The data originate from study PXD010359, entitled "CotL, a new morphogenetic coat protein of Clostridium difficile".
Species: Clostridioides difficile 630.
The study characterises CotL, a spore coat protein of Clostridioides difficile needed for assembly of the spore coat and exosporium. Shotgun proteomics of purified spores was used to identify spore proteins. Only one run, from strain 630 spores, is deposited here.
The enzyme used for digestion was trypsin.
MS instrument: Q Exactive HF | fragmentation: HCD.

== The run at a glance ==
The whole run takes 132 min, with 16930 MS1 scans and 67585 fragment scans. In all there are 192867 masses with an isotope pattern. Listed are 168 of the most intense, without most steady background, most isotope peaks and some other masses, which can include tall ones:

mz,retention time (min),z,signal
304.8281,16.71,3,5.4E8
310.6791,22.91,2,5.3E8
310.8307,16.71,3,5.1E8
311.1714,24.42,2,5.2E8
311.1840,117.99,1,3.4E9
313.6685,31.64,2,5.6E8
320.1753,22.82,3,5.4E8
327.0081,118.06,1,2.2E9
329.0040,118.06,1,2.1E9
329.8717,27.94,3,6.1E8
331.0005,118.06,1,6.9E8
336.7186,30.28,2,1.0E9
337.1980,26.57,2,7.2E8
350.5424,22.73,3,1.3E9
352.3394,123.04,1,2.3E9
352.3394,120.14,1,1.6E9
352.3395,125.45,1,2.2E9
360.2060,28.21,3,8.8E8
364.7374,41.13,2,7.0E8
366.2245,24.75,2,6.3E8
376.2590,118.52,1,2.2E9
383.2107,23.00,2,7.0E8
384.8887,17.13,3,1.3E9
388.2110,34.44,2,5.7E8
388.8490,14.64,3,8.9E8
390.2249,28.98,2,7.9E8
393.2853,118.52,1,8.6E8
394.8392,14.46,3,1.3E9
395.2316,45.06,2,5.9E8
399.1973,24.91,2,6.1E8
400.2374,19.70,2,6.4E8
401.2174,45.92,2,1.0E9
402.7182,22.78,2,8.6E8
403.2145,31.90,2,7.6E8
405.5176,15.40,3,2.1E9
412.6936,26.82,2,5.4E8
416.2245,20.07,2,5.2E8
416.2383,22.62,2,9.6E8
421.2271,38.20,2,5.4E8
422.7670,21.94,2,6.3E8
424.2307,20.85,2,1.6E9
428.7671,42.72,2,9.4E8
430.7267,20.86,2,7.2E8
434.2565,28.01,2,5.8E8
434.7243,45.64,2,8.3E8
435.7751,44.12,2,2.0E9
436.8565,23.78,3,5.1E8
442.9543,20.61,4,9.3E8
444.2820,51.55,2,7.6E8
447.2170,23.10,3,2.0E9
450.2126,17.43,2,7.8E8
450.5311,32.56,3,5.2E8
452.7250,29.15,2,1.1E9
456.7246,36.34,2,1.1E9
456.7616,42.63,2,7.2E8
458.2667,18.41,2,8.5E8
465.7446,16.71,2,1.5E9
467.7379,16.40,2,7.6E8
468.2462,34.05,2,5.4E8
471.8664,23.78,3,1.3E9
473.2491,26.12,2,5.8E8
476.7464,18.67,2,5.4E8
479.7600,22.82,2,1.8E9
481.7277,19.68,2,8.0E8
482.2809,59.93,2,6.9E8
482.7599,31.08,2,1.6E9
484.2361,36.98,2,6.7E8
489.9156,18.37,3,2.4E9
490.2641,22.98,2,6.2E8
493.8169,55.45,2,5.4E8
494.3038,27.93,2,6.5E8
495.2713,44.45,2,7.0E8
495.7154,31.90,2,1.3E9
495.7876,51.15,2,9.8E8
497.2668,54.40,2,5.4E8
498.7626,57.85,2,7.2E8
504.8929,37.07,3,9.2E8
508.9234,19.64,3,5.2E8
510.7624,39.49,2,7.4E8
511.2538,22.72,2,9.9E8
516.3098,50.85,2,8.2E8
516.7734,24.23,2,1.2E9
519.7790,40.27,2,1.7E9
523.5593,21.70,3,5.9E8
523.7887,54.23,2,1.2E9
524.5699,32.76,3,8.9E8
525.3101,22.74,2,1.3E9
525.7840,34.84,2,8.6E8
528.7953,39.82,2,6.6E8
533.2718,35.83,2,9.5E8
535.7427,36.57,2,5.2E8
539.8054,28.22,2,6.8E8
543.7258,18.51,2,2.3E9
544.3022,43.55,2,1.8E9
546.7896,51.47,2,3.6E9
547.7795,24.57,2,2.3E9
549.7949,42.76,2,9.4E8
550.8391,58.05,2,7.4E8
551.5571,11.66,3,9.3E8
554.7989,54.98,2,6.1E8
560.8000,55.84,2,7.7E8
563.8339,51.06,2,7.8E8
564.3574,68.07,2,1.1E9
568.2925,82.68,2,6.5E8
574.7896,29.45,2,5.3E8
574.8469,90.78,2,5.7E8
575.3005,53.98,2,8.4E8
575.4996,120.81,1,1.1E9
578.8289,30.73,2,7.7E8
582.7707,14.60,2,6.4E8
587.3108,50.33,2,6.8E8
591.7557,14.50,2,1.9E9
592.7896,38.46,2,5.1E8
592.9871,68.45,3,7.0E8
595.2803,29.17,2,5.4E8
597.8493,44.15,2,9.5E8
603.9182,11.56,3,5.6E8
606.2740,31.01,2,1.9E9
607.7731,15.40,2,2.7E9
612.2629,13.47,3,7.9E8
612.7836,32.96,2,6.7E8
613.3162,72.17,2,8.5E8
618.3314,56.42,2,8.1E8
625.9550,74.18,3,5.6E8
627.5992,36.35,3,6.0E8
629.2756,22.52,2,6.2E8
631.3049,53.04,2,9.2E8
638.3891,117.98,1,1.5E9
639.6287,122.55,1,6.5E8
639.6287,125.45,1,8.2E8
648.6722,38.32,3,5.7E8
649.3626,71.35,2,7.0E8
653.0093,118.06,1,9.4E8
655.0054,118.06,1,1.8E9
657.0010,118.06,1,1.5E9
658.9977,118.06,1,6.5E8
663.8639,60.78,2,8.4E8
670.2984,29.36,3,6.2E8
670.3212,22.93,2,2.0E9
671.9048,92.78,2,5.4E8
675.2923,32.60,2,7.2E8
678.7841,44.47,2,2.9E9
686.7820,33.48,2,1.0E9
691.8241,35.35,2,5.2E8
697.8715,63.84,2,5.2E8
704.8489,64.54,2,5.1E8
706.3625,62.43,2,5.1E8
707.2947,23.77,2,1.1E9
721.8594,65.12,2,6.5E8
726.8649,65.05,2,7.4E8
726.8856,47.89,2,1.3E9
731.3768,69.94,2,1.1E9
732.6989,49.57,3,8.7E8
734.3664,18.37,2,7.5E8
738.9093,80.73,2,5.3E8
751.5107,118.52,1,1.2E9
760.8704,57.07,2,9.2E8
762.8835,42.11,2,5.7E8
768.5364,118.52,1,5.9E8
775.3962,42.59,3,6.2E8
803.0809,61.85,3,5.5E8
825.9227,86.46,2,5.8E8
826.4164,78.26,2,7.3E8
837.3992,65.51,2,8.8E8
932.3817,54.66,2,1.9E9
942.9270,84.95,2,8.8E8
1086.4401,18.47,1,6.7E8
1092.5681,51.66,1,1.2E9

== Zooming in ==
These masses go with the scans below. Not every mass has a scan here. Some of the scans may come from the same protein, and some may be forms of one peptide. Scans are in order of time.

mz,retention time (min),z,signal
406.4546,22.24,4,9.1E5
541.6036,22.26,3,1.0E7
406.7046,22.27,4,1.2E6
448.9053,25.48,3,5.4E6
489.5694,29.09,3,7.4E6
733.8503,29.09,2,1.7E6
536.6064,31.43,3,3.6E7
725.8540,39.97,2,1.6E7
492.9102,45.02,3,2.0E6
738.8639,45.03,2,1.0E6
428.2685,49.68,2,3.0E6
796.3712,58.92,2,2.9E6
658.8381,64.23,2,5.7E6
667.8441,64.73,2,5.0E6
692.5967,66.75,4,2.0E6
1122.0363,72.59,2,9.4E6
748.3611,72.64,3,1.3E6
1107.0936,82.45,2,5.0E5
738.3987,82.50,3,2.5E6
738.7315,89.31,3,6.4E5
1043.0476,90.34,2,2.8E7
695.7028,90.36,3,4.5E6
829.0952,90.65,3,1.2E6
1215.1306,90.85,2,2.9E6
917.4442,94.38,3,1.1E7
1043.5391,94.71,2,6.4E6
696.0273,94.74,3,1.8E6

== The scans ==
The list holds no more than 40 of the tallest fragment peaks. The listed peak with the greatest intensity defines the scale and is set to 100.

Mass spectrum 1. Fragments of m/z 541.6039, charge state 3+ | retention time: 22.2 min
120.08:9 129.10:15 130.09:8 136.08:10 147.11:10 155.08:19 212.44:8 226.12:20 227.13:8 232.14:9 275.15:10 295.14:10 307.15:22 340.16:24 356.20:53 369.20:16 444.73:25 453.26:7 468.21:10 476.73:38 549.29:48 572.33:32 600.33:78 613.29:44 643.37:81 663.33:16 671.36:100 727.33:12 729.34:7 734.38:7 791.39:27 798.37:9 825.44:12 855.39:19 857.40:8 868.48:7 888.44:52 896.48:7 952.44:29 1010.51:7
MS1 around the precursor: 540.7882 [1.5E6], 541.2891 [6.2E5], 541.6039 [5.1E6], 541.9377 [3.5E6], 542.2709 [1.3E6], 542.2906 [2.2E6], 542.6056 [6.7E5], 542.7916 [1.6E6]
Potential peptides:
1. RAGAPFAPGANPM[+15.9949]HGR	0.99
From: Formate acetyltransferase (plfB, Q189V5)
Assigned peaks: F immonium 120.08, internal PG 155.08, internal GAP 226.12, b5++ 227.13, y2 232.14, y5-CH4SO++ 275.15, y5++ 307.15, internal PGAN 340.16, b4 356.20, y3 369.20, y9-CH4SO++ 444.73, b5 453.26, y9-NH3++ 468.21, y9++ 476.73, y5-CH4SO 549.29, a6 572.33, b6 600.33, y5 613.29, a7 643.37, y6-CH4SO 663.33, b7 671.36, y6 727.33, y8-CH4SO 791.39, y7 798.37, b9 825.44, y8 855.39, a10 868.48, y9-CH4SO 888.44, b10 896.48, y9 952.44, b11 1010.51

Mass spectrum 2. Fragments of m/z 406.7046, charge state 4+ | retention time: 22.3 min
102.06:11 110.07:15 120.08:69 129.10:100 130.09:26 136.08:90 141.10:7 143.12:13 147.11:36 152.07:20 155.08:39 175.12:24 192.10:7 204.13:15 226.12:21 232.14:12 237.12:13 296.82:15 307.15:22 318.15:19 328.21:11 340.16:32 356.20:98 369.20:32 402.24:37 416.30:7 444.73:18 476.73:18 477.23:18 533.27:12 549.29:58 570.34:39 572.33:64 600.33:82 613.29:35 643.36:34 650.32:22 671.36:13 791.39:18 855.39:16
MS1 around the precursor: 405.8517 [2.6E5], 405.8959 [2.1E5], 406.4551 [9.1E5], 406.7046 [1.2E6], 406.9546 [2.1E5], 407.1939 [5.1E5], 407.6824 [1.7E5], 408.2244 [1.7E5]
Potential peptides:
1. RAGAPFAPGANPM[+15.9949]HGR as its M+1 isotope	0.99
From: Formate acetyltransferase (plfB, Q189V5)
Assigned peaks: H immonium 110.07, F immonium 120.08, y1 175.12, internal GAP 226.12, y2 232.14, y5++ 307.15, y9+++ 318.15, a4 328.21, internal PGAN 340.16, b4 356.20, y3 369.20, y9-CH4SO++ 444.73, y9++ 476.73, y9++ isotope 477.23, y5-CH4SO 549.29, a6 572.33, b6 600.33, y5 613.29, a7 643.36, b7 671.36, y8-CH4SO 791.39, y8 855.39

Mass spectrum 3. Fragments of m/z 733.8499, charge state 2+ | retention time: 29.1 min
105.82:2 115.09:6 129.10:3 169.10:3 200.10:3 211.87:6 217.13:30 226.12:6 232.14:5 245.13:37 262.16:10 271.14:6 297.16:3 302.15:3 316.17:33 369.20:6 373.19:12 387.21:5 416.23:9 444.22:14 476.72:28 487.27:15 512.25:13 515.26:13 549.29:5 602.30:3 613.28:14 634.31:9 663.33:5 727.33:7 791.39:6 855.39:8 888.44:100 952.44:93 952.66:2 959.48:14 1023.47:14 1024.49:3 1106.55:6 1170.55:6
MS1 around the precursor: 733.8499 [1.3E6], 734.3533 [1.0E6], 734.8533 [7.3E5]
Relative to scan 1, the neutral mass is about 156.10 Da lighter. The peaks in common include scan 1's y2, y3, y5, y6, y8, y9 and y9++. Moved by the same mass: that scan's b4 to 200.10 (b3 here), b5 to 297.16 (b4 here), b6 to 444.22 (b5 here), b7 to 515.26 (b6 here).
Potential peptides:
1. AGAPFAPGANPM[+15.9949]HGR	0.99
From: Formate acetyltransferase (plfB, Q189V5)
Assigned peaks: internal AP 169.10, b3 200.10, internal PF-CO 217.13, internal GAP 226.12, y2 232.14, internal PF 245.13, b4 297.16, internal APF 316.17, y3 369.20, internal GAPF 373.19, a5 416.23, b5 444.22, y9++ 476.72, a6 487.27, y10++ 512.25, b6 515.26, y5-CH4SO 549.29, y5 613.28, y12++ 634.31, y6-CH4SO 663.33, y6 727.33, y8-CH4SO 791.39, y8 855.39, y9-CH4SO 888.44, y9 952.44, y10-CH4SO 959.48, y10 1023.47, y11-CH4SO 1106.55, y11 1170.55

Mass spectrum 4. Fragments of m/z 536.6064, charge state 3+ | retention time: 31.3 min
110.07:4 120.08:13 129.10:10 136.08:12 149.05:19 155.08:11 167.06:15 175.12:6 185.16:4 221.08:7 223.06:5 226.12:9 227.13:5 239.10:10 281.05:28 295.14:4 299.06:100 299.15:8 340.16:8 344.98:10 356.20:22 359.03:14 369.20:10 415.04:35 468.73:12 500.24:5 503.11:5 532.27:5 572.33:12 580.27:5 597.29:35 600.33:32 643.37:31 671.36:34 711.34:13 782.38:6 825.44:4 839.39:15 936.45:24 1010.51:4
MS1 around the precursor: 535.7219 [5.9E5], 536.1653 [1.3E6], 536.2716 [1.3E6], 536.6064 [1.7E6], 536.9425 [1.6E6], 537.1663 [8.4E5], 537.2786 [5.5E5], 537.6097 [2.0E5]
Potential peptides:
1. RAGAPFAPGANPMHGR as its M+1 isotope	0.99
From: Formate acetyltransferase (plfB, Q189V5)
Assigned peaks: H immonium 110.07, F immonium 120.08, internal PG 155.08, y1 175.12, internal GAP 226.12, b5++ 227.13, internal PGAN 340.16, b4 356.20, y3 369.20, y9++ 468.73, y4 500.24, a6 572.33, y5-NH3 580.27, y5 597.29, b6 600.33, a7 643.37, b7 671.36, y6 711.34, y7 782.38, b9 825.44, y8 839.39, y9 936.45, b11 1010.51

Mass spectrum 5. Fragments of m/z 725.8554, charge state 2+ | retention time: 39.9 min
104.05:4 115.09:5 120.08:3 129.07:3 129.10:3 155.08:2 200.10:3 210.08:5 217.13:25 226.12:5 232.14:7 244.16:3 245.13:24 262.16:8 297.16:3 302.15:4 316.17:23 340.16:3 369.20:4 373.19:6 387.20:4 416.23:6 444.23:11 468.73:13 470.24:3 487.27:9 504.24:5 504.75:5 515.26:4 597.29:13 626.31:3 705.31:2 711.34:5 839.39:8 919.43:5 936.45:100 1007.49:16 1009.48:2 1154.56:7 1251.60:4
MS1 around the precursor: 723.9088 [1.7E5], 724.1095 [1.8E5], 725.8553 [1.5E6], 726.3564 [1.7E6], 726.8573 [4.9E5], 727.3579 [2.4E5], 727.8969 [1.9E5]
Compared with scan 3, the neutral mass is about 15.99 Da lighter. The peaks in common include that scan's b3, b4, b5, b6, y2 and y3. Shifted by that mass, divided by the ion's charge: that scan's y5 to 597.29, y6 to 711.34, y8 to 839.39, y9 to 936.45, y9++ to 468.73.
Potential peptides:
1. AGAPFAPGANPMHGR	0.99
From: Formate acetyltransferase (plfB, Q189V5)
Assigned peaks: F immonium 120.08, b2 129.07, internal PG 155.08, b3 200.10, internal PF-CO 217.13, internal GAP 226.12, y2 232.14, internal PF 245.13, b4 297.16, internal APF 316.17, internal PGAN 340.16, y3 369.20, internal GAPF 373.19, internal APFA 387.20, a5 416.23, b5 444.23, y9++ 468.73, internal PFAPG 470.24, a6 487.27, y10++ 504.24, y10++ isotope 504.75, b6 515.26, y5 597.29, y12++ 626.31, y6 711.34, y8 839.39, y9-NH3 919.43, y9 936.45, y10 1007.49, y11 1154.56, y12 1251.60

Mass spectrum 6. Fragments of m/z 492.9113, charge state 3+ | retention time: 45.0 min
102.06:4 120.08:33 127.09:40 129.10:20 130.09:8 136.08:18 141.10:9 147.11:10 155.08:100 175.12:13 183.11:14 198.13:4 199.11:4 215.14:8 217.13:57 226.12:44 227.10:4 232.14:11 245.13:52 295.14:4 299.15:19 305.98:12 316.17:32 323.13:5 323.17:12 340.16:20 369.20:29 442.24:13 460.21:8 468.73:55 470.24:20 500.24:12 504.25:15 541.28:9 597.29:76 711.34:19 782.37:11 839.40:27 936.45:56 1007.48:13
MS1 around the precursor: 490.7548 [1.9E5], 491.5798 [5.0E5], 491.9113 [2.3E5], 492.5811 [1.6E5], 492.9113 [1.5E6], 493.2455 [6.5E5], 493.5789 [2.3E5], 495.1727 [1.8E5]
Against scan 5, the neutral mass is about 26.02 Da heavier. Shared peaks include scan 5's y3, y5, y6, y8, y9, y9++, y10 and y10++. Moved by the same mass: scan 5's b2 to 155.08, b3 to 226.12, b4 to 323.17, b5 to 470.24, b6 to 541.28.
Potential peptides:
1. [+26.0157]-AGAPFAPGANPMHGR	0.90
From: Formate acetyltransferase (plfB, Q189V5)
Assigned peaks: F immonium 120.08, a2 127.09, b2 155.08, y1 175.12, a3 198.13, internal PF-CO 217.13, b3 226.12, y2 232.14, internal PF 245.13, y5++ 299.15, internal APF 316.17, b4 323.17, internal PGAN 340.16, y3 369.20, a5 442.24, y9-NH3++ 460.21, y9++ 468.73, b5 470.24, y4 500.24, y10++ 504.25, b6 541.28, y5 597.29, y6 711.34, y7 782.37, y8 839.40, y9 936.45, y10 1007.48

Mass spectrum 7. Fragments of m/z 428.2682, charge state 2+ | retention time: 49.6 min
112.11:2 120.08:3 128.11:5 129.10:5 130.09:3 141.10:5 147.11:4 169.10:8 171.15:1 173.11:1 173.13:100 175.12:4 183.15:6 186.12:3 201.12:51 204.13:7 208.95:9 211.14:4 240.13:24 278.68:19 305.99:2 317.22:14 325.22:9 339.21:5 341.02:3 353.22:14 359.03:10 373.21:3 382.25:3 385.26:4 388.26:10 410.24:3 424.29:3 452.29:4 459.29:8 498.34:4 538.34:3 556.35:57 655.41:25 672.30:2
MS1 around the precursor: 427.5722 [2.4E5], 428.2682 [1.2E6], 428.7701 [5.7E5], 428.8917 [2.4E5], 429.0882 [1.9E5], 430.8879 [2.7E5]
Potential peptides:
1. SIVPAALGK	0.99
From: Formate acetyltransferase (plfB, Q189V5)
Assigned peaks: y1-H2O 129.10, y1-NH3 130.09, internal PA-CO 141.10, y1 147.11, internal PA 169.10, a2 173.13, y2-H2O 186.12, b2 201.12, y2 204.13, internal PAA 240.13, y6++ 278.68, y3 317.22, internal VPAA 339.21, internal PAAL 353.22, y4 388.26, internal PAALG 410.24, y5 459.29, y6 556.35, y7 655.41

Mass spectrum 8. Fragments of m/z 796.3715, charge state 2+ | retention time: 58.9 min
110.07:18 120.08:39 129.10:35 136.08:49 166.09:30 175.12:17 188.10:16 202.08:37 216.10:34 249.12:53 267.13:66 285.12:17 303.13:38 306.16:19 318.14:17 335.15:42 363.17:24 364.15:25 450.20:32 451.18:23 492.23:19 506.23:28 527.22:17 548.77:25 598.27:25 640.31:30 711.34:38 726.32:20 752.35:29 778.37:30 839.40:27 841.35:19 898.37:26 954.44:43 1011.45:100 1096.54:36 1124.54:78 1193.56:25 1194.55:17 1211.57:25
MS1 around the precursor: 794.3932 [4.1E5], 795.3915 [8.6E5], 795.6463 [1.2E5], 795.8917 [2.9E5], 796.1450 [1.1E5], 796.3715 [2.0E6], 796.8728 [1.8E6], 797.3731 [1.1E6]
Potential peptides:
1. LPYEHAQDGISNTF	0.99
From: Formate acetyltransferase (plfB, Q189V5)
Assigned peaks: H immonium 110.07, F immonium 120.08, Y immonium 136.08, y1 166.09, internal NT-CO 188.10, internal SN 202.08, internal NT 216.10, y2-H2O 249.12, y2 267.13, internal SNT-H2O 285.12, internal SNT 303.13, y3-H2O 363.17, y3-NH3 364.15, y4-H2O 450.20, y4-NH3 451.18, b9++ 506.23, internal PYEH 527.22, internal PYEHA 598.27, b5 640.31, b6 711.34, internal PYEHAQ 726.32, b7 839.40, b8 954.44, b9 1011.45, a10 1096.54, b10 1124.54, b11-H2O 1193.56, b11-NH3 1194.55, b11 1211.57

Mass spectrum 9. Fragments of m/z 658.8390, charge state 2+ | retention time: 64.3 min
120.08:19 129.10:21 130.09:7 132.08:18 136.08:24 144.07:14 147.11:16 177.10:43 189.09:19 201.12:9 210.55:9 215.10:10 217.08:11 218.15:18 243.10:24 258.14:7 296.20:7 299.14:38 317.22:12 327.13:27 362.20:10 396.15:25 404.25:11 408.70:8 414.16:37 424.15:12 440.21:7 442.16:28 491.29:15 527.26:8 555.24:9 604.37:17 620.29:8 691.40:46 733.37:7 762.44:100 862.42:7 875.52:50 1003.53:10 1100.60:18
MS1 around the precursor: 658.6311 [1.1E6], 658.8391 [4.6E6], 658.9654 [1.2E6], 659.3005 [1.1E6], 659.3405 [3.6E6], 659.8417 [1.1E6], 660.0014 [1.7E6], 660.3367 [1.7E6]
Potential peptides:
1. DTN[-17.0265]GALASLSSVAK	0.70
From: Formate acetyltransferase (plfB, Q189V5), if the peptide is right
Assigned peaks: y1-H2O 129.10, y1-NH3 130.09, y1 147.11, a2 189.09, y2-NH3 201.12, b2 217.08, y2 218.15, internal SVA 258.14, y3 317.22, internal TN[-17.0265]GA 327.13, y4 404.25, a5 414.16, b5-H2O 424.15, b5 442.16, y5 491.29, b6 555.24, y6 604.37, y7 691.40, y8 762.44, y9 875.52, y12 1100.60

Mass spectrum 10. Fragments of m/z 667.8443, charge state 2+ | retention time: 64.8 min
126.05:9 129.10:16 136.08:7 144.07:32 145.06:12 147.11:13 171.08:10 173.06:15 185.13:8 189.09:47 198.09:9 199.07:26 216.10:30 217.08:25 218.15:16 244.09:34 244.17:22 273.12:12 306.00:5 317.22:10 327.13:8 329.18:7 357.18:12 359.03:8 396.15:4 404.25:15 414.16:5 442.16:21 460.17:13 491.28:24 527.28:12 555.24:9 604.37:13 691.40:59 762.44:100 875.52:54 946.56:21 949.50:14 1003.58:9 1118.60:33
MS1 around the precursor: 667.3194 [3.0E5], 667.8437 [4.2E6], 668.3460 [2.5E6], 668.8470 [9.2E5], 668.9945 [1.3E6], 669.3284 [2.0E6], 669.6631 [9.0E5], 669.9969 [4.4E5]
Potential peptides:
1. DTN[+0.9840]GALASLSSVAK	0.99
From: Formate acetyltransferase (plfB, Q189V5)
Assigned peaks: y1-H2O 129.10, internal N[+0.9840]G-CO 145.06, y1 147.11, internal N[+0.9840]G 173.06, internal AL 185.13, a2 189.09, b2-H2O 199.07, b2 217.08, y2 218.15, internal N[+0.9840]GA 244.09, y3 317.22, internal N[+0.9840]GAL 357.18, y4 404.25, b5-H2O 442.16, b5 460.17, y5 491.28, b6-H2O 555.24, y6 604.37, y7 691.40, y8 762.44, y9 875.52, y10 946.56, y11 1003.58, y12 1118.60

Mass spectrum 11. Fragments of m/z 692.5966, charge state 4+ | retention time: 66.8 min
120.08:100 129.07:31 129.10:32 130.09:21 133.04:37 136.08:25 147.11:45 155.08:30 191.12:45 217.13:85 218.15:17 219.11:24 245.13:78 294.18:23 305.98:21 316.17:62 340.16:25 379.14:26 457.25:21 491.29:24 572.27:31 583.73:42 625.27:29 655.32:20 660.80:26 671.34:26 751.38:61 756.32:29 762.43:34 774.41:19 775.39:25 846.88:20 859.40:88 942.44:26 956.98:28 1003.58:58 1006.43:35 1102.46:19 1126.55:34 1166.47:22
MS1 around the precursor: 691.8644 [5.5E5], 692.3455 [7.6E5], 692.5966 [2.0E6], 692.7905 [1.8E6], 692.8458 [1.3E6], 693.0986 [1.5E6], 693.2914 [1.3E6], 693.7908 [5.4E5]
Potential peptides:
1. AGAPFAPGANPMHGRDTN[+0.9840]GALASLSSVAK as its M+1 isotope	0.90
From: Formate acetyltransferase (plfB, Q189V5)
Assigned peaks: F immonium 120.08, b2 129.07, y1-H2O 129.10, y1-NH3 130.09, y1 147.11, y2 218.15, internal APF 316.17, internal PGAN 340.16, y5 491.29, y23+++ 751.38, y8 762.43, y16++ 774.41, y19++ 956.98, y11 1003.58, y23++ 1126.55

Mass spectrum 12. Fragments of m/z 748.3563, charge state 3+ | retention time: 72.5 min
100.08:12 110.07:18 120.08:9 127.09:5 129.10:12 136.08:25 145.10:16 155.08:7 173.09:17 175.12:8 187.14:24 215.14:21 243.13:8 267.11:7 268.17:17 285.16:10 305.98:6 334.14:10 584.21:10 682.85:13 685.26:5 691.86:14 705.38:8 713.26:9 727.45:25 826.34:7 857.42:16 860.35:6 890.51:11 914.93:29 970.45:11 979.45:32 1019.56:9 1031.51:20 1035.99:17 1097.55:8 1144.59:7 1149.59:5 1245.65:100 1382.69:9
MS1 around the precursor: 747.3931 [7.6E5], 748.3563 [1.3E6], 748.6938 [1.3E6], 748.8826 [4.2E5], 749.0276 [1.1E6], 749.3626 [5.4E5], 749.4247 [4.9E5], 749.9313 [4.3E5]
Potential peptides:
1. ATLEDAMEHPEEYPQLTIR	0.99
From: Formate acetyltransferase (plfB, Q189V5)
Assigned peaks: H immonium 110.07, Y immonium 136.08, a2 145.10, b2-H2O 155.08, b2 173.09, y1 175.12, internal TL-CO 187.14, internal TL 215.14, internal LE 243.13, internal EH 267.11, b3-H2O 268.17, y11-H2O++ 682.85, y11++ 691.86, y6 727.45, y14++ 857.42, y7 890.51, y15++ 914.93, y16-H2O++ 970.45, y16++ 979.45, y8 1019.56, y17++ 1035.99, y10 1245.65

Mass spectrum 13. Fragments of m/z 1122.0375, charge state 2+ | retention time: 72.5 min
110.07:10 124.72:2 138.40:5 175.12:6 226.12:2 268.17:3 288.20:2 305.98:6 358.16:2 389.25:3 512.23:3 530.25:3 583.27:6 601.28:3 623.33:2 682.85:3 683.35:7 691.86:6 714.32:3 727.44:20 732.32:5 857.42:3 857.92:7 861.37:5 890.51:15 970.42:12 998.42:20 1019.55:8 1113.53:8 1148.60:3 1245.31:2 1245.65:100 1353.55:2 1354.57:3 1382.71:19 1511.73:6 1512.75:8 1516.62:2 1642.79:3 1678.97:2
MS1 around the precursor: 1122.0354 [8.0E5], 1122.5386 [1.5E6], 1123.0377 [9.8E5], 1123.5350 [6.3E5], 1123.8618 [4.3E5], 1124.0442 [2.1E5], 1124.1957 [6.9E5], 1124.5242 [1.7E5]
Same neutral mass as scan 12, at another charge and at about the same time. Recurring here: scan 12's y1, y6, y7, y8, y10, y11++ and y14++.
Potential peptides:
1. ATLEDAMEHPEEYPQLTIR	0.99
From: Formate acetyltransferase (plfB, Q189V5)
Assigned peaks: H immonium 110.07, y1 175.12, internal PQ 226.12, b3-H2O 268.17, y2 288.20, internal LED 358.16, y3 389.25, b5-H2O 512.23, b5 530.25, b6-H2O 583.27, b6 601.28, y10++ 623.33, y11-H2O++ 682.85, y11++ 691.86, b7-H2O 714.32, y6 727.44, b7 732.32, y14++ 857.42, b8 861.37, y7 890.51, b9 998.42, y8 1019.55, precursor-NH3++ 1113.53, y9 1148.60, y10 1245.65, b12 1353.55, y11 1382.71, b13 1516.62, y13 1642.79

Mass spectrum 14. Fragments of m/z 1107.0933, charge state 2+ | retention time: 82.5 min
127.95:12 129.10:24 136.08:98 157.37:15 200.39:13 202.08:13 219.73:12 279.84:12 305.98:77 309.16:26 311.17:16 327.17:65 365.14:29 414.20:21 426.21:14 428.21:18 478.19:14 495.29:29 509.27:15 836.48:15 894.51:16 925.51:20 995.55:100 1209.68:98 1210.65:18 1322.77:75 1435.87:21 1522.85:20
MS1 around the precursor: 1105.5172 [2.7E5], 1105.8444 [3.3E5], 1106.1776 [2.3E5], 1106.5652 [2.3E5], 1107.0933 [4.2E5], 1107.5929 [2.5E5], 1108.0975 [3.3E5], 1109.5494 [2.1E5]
Potential peptides:
1. NSYPTQSILTITSNVVYGKK	0.90
From: Formate acetyltransferase (plfB, Q189V5)
Assigned peaks: y1-H2O 129.10, Y immonium 136.08, b2 202.08, internal PTQ-H2O 309.16, internal PTQ 327.17, b3 365.14, internal PTQS 414.20, y4 495.29, y8 894.51, y9 995.55, y11 1209.68, y12 1322.77

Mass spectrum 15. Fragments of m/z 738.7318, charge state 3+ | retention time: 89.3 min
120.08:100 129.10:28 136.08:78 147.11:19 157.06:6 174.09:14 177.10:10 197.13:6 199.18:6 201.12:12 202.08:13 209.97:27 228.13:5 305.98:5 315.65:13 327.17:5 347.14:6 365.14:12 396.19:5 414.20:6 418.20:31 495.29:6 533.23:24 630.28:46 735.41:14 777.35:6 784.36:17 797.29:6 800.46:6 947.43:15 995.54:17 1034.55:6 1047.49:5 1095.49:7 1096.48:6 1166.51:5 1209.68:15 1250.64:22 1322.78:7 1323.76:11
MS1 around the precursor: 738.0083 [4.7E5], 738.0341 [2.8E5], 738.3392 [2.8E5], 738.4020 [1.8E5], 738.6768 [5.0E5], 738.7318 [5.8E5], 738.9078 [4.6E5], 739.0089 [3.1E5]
Potential peptides:
1. NSYPTQSILTITSNVVYGKK as its M+1 isotope	0.90
From: Formate acetyltransferase (plfB, Q189V5)
Assigned peaks: y1-H2O 129.10, Y immonium 136.08, y1 147.11, a2 174.09, b2 202.08, internal PTQ 327.17, b3-H2O 347.14, b3 365.14, internal PTQS 414.20, y4 495.29, y11 1209.68, y12 1322.78

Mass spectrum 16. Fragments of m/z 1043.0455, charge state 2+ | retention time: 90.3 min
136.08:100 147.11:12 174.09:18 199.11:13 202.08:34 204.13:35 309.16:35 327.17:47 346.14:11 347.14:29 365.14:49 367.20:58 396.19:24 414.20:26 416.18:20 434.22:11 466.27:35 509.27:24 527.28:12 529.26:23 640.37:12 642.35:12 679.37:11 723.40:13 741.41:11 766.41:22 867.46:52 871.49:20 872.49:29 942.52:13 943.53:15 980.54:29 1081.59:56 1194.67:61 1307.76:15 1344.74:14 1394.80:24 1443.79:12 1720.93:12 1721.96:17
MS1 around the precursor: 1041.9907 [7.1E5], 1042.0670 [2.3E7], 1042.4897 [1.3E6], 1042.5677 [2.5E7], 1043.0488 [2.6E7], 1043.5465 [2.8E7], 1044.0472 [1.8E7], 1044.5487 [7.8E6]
Relative to scan 14, the neutral mass is about 128.10 Da lighter. Shared peaks include that scan's b2 and b3. Moved by the same mass: that scan's y4 to 367.20 (y3 here), y8 to 766.41 (y7 here), y9 to 867.46 (y8 here), y11 to 1081.59 (y10 here), y12 to 1194.67 (y11 here).
Potential peptides:
1. NSYPTQSILTITSNVVYGK	0.99
From: Formate acetyltransferase (plfB, Q189V5)
Assigned peaks: Y immonium 136.08, y1 147.11, a2 174.09, internal PT 199.11, b2 202.08, y2 204.13, internal PTQ-H2O 309.16, internal PTQ 327.17, b3-H2O 347.14, b3 365.14, y3 367.20, internal PTQS 414.20, y4 466.27, internal PTQSI 527.28, internal PTQSIL 640.37, y6 679.37, y7 766.41, y8 867.46, y17++ 942.52, y9 980.54, y10 1081.59, y11 1194.67, y12 1307.76, y13 1394.80, y16 1720.93

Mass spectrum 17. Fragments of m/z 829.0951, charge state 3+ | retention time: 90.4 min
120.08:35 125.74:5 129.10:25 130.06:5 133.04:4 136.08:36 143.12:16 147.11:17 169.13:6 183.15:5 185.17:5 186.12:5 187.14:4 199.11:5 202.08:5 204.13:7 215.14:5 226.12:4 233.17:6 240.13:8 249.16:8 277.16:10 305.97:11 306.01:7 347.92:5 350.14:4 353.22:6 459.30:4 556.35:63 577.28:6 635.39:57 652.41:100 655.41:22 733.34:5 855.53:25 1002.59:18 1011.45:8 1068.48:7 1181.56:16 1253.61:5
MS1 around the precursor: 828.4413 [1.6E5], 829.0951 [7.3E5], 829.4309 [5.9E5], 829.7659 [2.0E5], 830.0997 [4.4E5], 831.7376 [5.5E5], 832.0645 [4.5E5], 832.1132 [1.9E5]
Potential peptides:
1. [+57.0215]-LPYEHAQDGISNTFSIVPAALGK	0.15
2. LPYEH[+57.0215]AQDGISNTFSIVPAALGK	0.15
From: Formate acetyltransferase (plfB, Q189V5), if the peptide is right
Assigned peaks (top candidate): F immonium 120.08, y1-H2O 129.10, Y immonium 136.08, a1 143.12, y1 147.11, y2-H2O 186.12, internal SN 202.08, y2 204.13, internal PAA 240.13, internal PAAL 353.22, y5 459.30, y6 556.35, y7 655.41, b13-H2O++ 733.34, y9 855.53, y10 1002.59, b8 1011.45, b9 1068.48, b10 1181.56

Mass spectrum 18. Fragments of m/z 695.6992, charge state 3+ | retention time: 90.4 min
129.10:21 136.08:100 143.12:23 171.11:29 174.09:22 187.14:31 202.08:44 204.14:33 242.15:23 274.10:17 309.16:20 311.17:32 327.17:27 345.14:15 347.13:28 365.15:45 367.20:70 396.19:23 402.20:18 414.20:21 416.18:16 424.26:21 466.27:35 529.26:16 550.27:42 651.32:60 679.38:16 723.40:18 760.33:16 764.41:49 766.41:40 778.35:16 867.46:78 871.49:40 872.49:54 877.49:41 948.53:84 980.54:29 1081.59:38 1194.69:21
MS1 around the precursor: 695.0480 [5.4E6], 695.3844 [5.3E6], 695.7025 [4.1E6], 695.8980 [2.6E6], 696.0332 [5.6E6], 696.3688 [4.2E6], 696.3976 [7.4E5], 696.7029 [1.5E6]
The same neutral mass as scan 16, in a different charge state and at about the same time. Recurring here: that scan's y3, y4, y6, y7, y8, y9, y10 and y11.
Potential peptides:
1. NSYPTQSILTITSNVVYGK	0.99
From: Formate acetyltransferase (plfB, Q189V5)
Assigned peaks: y1-H2O 129.10, Y immonium 136.08, a2 174.09, b2 202.08, y2 204.14, internal PTQ-H2O 309.16, internal PTQ 327.17, b3-H2O 347.13, b3 365.15, y3 367.20, internal TSNV 402.20, y4 466.27, y6 679.38, b7-H2O 760.33, y7 766.41, b7 778.35, y8 867.46, y9 980.54, y10 1081.59, y11 1194.69
Probably mixed in: ASDAAIIVIDATAPIQVGTEK, 3+, precursor 695.05. Ions: b3 274.10, b4 345.14, b5 416.18, b6 529.26, y8 871.49

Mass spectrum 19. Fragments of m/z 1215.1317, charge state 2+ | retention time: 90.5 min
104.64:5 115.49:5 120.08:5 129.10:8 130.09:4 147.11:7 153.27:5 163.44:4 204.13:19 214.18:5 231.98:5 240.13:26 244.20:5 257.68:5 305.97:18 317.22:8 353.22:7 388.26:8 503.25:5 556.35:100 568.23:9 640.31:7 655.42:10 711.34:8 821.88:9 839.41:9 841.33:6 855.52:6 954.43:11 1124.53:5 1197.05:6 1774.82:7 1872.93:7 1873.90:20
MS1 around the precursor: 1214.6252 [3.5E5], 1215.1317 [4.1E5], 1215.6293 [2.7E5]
Potential peptides:
1. LPYEHAQDGISNTFSIVPAALGK as its M+1 isotope	0.90
2. LPYEHAQDGISN[+0.9840]TFSIVPAALGK	0.10
From: Formate acetyltransferase (plfB, Q189V5)
Assigned peaks (top candidate): F immonium 120.08, y1-H2O 129.10, y1-NH3 130.09, y1 147.11, y2 204.13, internal PAA 240.13, y3 317.22, internal PAAL 353.22, y4 388.26, b4 503.25, y6 556.35, b5 640.31, y7 655.42, b6 711.34, b15-H2O++ 821.88, b7 839.41, y9 855.52, b8 954.43, b10 1124.53, b17 1872.93

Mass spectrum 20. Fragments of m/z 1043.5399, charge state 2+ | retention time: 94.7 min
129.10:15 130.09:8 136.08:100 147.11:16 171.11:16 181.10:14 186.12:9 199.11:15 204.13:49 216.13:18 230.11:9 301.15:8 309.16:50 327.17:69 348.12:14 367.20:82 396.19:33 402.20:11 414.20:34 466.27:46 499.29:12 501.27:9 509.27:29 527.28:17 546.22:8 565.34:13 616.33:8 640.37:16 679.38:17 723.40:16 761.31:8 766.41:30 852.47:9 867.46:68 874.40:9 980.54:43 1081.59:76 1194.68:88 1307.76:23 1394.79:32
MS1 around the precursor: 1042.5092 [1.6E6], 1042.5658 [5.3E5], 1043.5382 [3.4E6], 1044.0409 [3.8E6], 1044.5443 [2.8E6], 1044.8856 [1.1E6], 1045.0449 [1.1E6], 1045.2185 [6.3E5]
Compared with scan 16, the neutral mass is about 0.99 Da heavier. Shared peaks include that scan's y6, y7, y8, y9, y10, y11, y12 and y13.
Potential peptides:
1. N[+0.9840]SYPTQSILTITSNVVYGK	0.98
From: Formate acetyltransferase (plfB, Q189V5)
Assigned peaks: y1-H2O 129.10, y1-NH3 130.09, Y immonium 136.08, y1 147.11, internal PT-CO 171.11, internal PT-H2O 181.10, y2-H2O 186.12, internal PT 199.11, y2 204.13, internal TQ 230.11, internal SNV 301.15, internal PTQ-H2O 309.16, internal PTQ 327.17, b3-H2O 348.12, y3 367.20, internal TSNV 402.20, internal PTQS 414.20, y4 466.27, internal PTQSI 527.28, b5-H2O 546.22, y5 565.34, internal PTQSIL 640.37, y6 679.38, b7-H2O 761.31, y7 766.41, y16-NH3++ 852.47, y8 867.46, b8-H2O 874.40, y9 980.54, y10 1081.59, y11 1194.68, y12 1307.76, y13 1394.79

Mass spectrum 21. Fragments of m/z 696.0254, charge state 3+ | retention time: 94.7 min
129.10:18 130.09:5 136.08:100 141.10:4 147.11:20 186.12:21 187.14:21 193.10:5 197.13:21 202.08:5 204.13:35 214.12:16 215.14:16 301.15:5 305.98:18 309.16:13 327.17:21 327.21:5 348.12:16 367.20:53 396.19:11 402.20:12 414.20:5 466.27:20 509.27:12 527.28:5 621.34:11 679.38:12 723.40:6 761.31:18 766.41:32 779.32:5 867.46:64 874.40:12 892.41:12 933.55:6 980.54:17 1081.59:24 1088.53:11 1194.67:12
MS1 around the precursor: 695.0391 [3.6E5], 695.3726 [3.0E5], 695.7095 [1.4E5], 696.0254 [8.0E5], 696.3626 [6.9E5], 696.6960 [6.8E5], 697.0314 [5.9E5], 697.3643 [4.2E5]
Same neutral mass as scan 20, in a different charge state and at about the same time. The peaks in common include that scan's y3, y4, y6, y7, y8, y9, y10 and y11.
Potential peptides:
1. N[+0.9840]SYPTQSILTITSNVVYGK	0.85
2. NSYPTQ[+0.9840]SILTITSNVVYGK	0.10
From: Formate acetyltransferase (plfB, Q189V5)
Assigned peaks (top candidate): y1-H2O 129.10, y1-NH3 130.09, Y immonium 136.08, y1 147.11, y2-H2O 186.12, internal LT-CO 187.14, internal LT-H2O 197.13, internal SN 202.08, y2 204.13, internal NV 214.12, internal LT 215.14, internal SNV 301.15, internal PTQ-H2O 309.16, internal PTQ 327.17, b3-H2O 348.12, y3 367.20, internal TSNV 402.20, internal PTQS 414.20, y4 466.27, internal PTQSI 527.28, y6 679.38, b7-H2O 761.31, y7 766.41, b7 779.32, y8 867.46, b8-H2O 874.40, b8 892.41, y9 980.54, y10 1081.59, b10-H2O 1088.53, y11 1194.67

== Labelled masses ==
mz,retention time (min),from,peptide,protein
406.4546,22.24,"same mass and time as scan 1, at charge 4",RAGAPFAPGANPM[+15.9949]HGR,plfB
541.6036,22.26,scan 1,RAGAPFAPGANPM[+15.9949]HGR,plfB
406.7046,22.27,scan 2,RAGAPFAPGANPM[+15.9949]HGR as its M+1 isotope,plfB
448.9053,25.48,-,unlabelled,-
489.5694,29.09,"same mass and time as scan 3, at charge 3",AGAPFAPGANPM[+15.9949]HGR,plfB
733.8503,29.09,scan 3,AGAPFAPGANPM[+15.9949]HGR,plfB
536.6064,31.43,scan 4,RAGAPFAPGANPMHGR as its M+1 isotope,plfB
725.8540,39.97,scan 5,AGAPFAPGANPMHGR,plfB
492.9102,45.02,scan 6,[+26.0157]-AGAPFAPGANPMHGR,plfB
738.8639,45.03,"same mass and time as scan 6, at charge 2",[+26.0157]-AGAPFAPGANPMHGR,plfB
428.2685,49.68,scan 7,SIVPAALGK,plfB
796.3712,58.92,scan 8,LPYEHAQDGISNTF,plfB
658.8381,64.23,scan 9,DTN[-17.0265]GALASLSSVAK (uncertain),"plfB, if the peptide is right"
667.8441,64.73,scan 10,DTN[+0.9840]GALASLSSVAK,plfB
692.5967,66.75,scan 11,AGAPFAPGANPMHGRDTN[+0.9840]GALASLSSVAK as its M+1 isotope,plfB
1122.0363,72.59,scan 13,ATLEDAMEHPEEYPQLTIR,plfB
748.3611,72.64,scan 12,ATLEDAMEHPEEYPQLTIR,plfB
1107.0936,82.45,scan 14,NSYPTQSILTITSNVVYGKK,plfB
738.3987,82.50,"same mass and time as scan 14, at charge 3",NSYPTQSILTITSNVVYGKK,plfB
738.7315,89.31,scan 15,NSYPTQSILTITSNVVYGKK as its M+1 isotope,plfB
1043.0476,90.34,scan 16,NSYPTQSILTITSNVVYGK,plfB
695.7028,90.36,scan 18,NSYPTQSILTITSNVVYGK,plfB
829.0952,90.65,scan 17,[+57.0215]-LPYEHAQDGISNTFSIVPAALGK (only a guess),"plfB, if the peptide is right"
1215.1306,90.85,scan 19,LPYEHAQDGISNTFSIVPAALGK as its M+1 isotope,plfB
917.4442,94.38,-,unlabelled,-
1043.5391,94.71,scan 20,N[+0.9840]SYPTQSILTITSNVVYGK,plfB
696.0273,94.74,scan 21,N[+0.9840]SYPTQSILTITSNVVYGK (site uncertain),plfB

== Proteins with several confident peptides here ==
- Scans 1, 2, 3, 4, 5, 6, 7, 8, 10, 11, 12, 13, 14, 15, 16, 18, 19, 20 and 21: 10 peptides of Formate acetyltransferase (plfB, Q189V5). These scans cover residues 584-603, 612-664 and 696-714 of its 743 residues. Scans 9 and 17 may belong here too.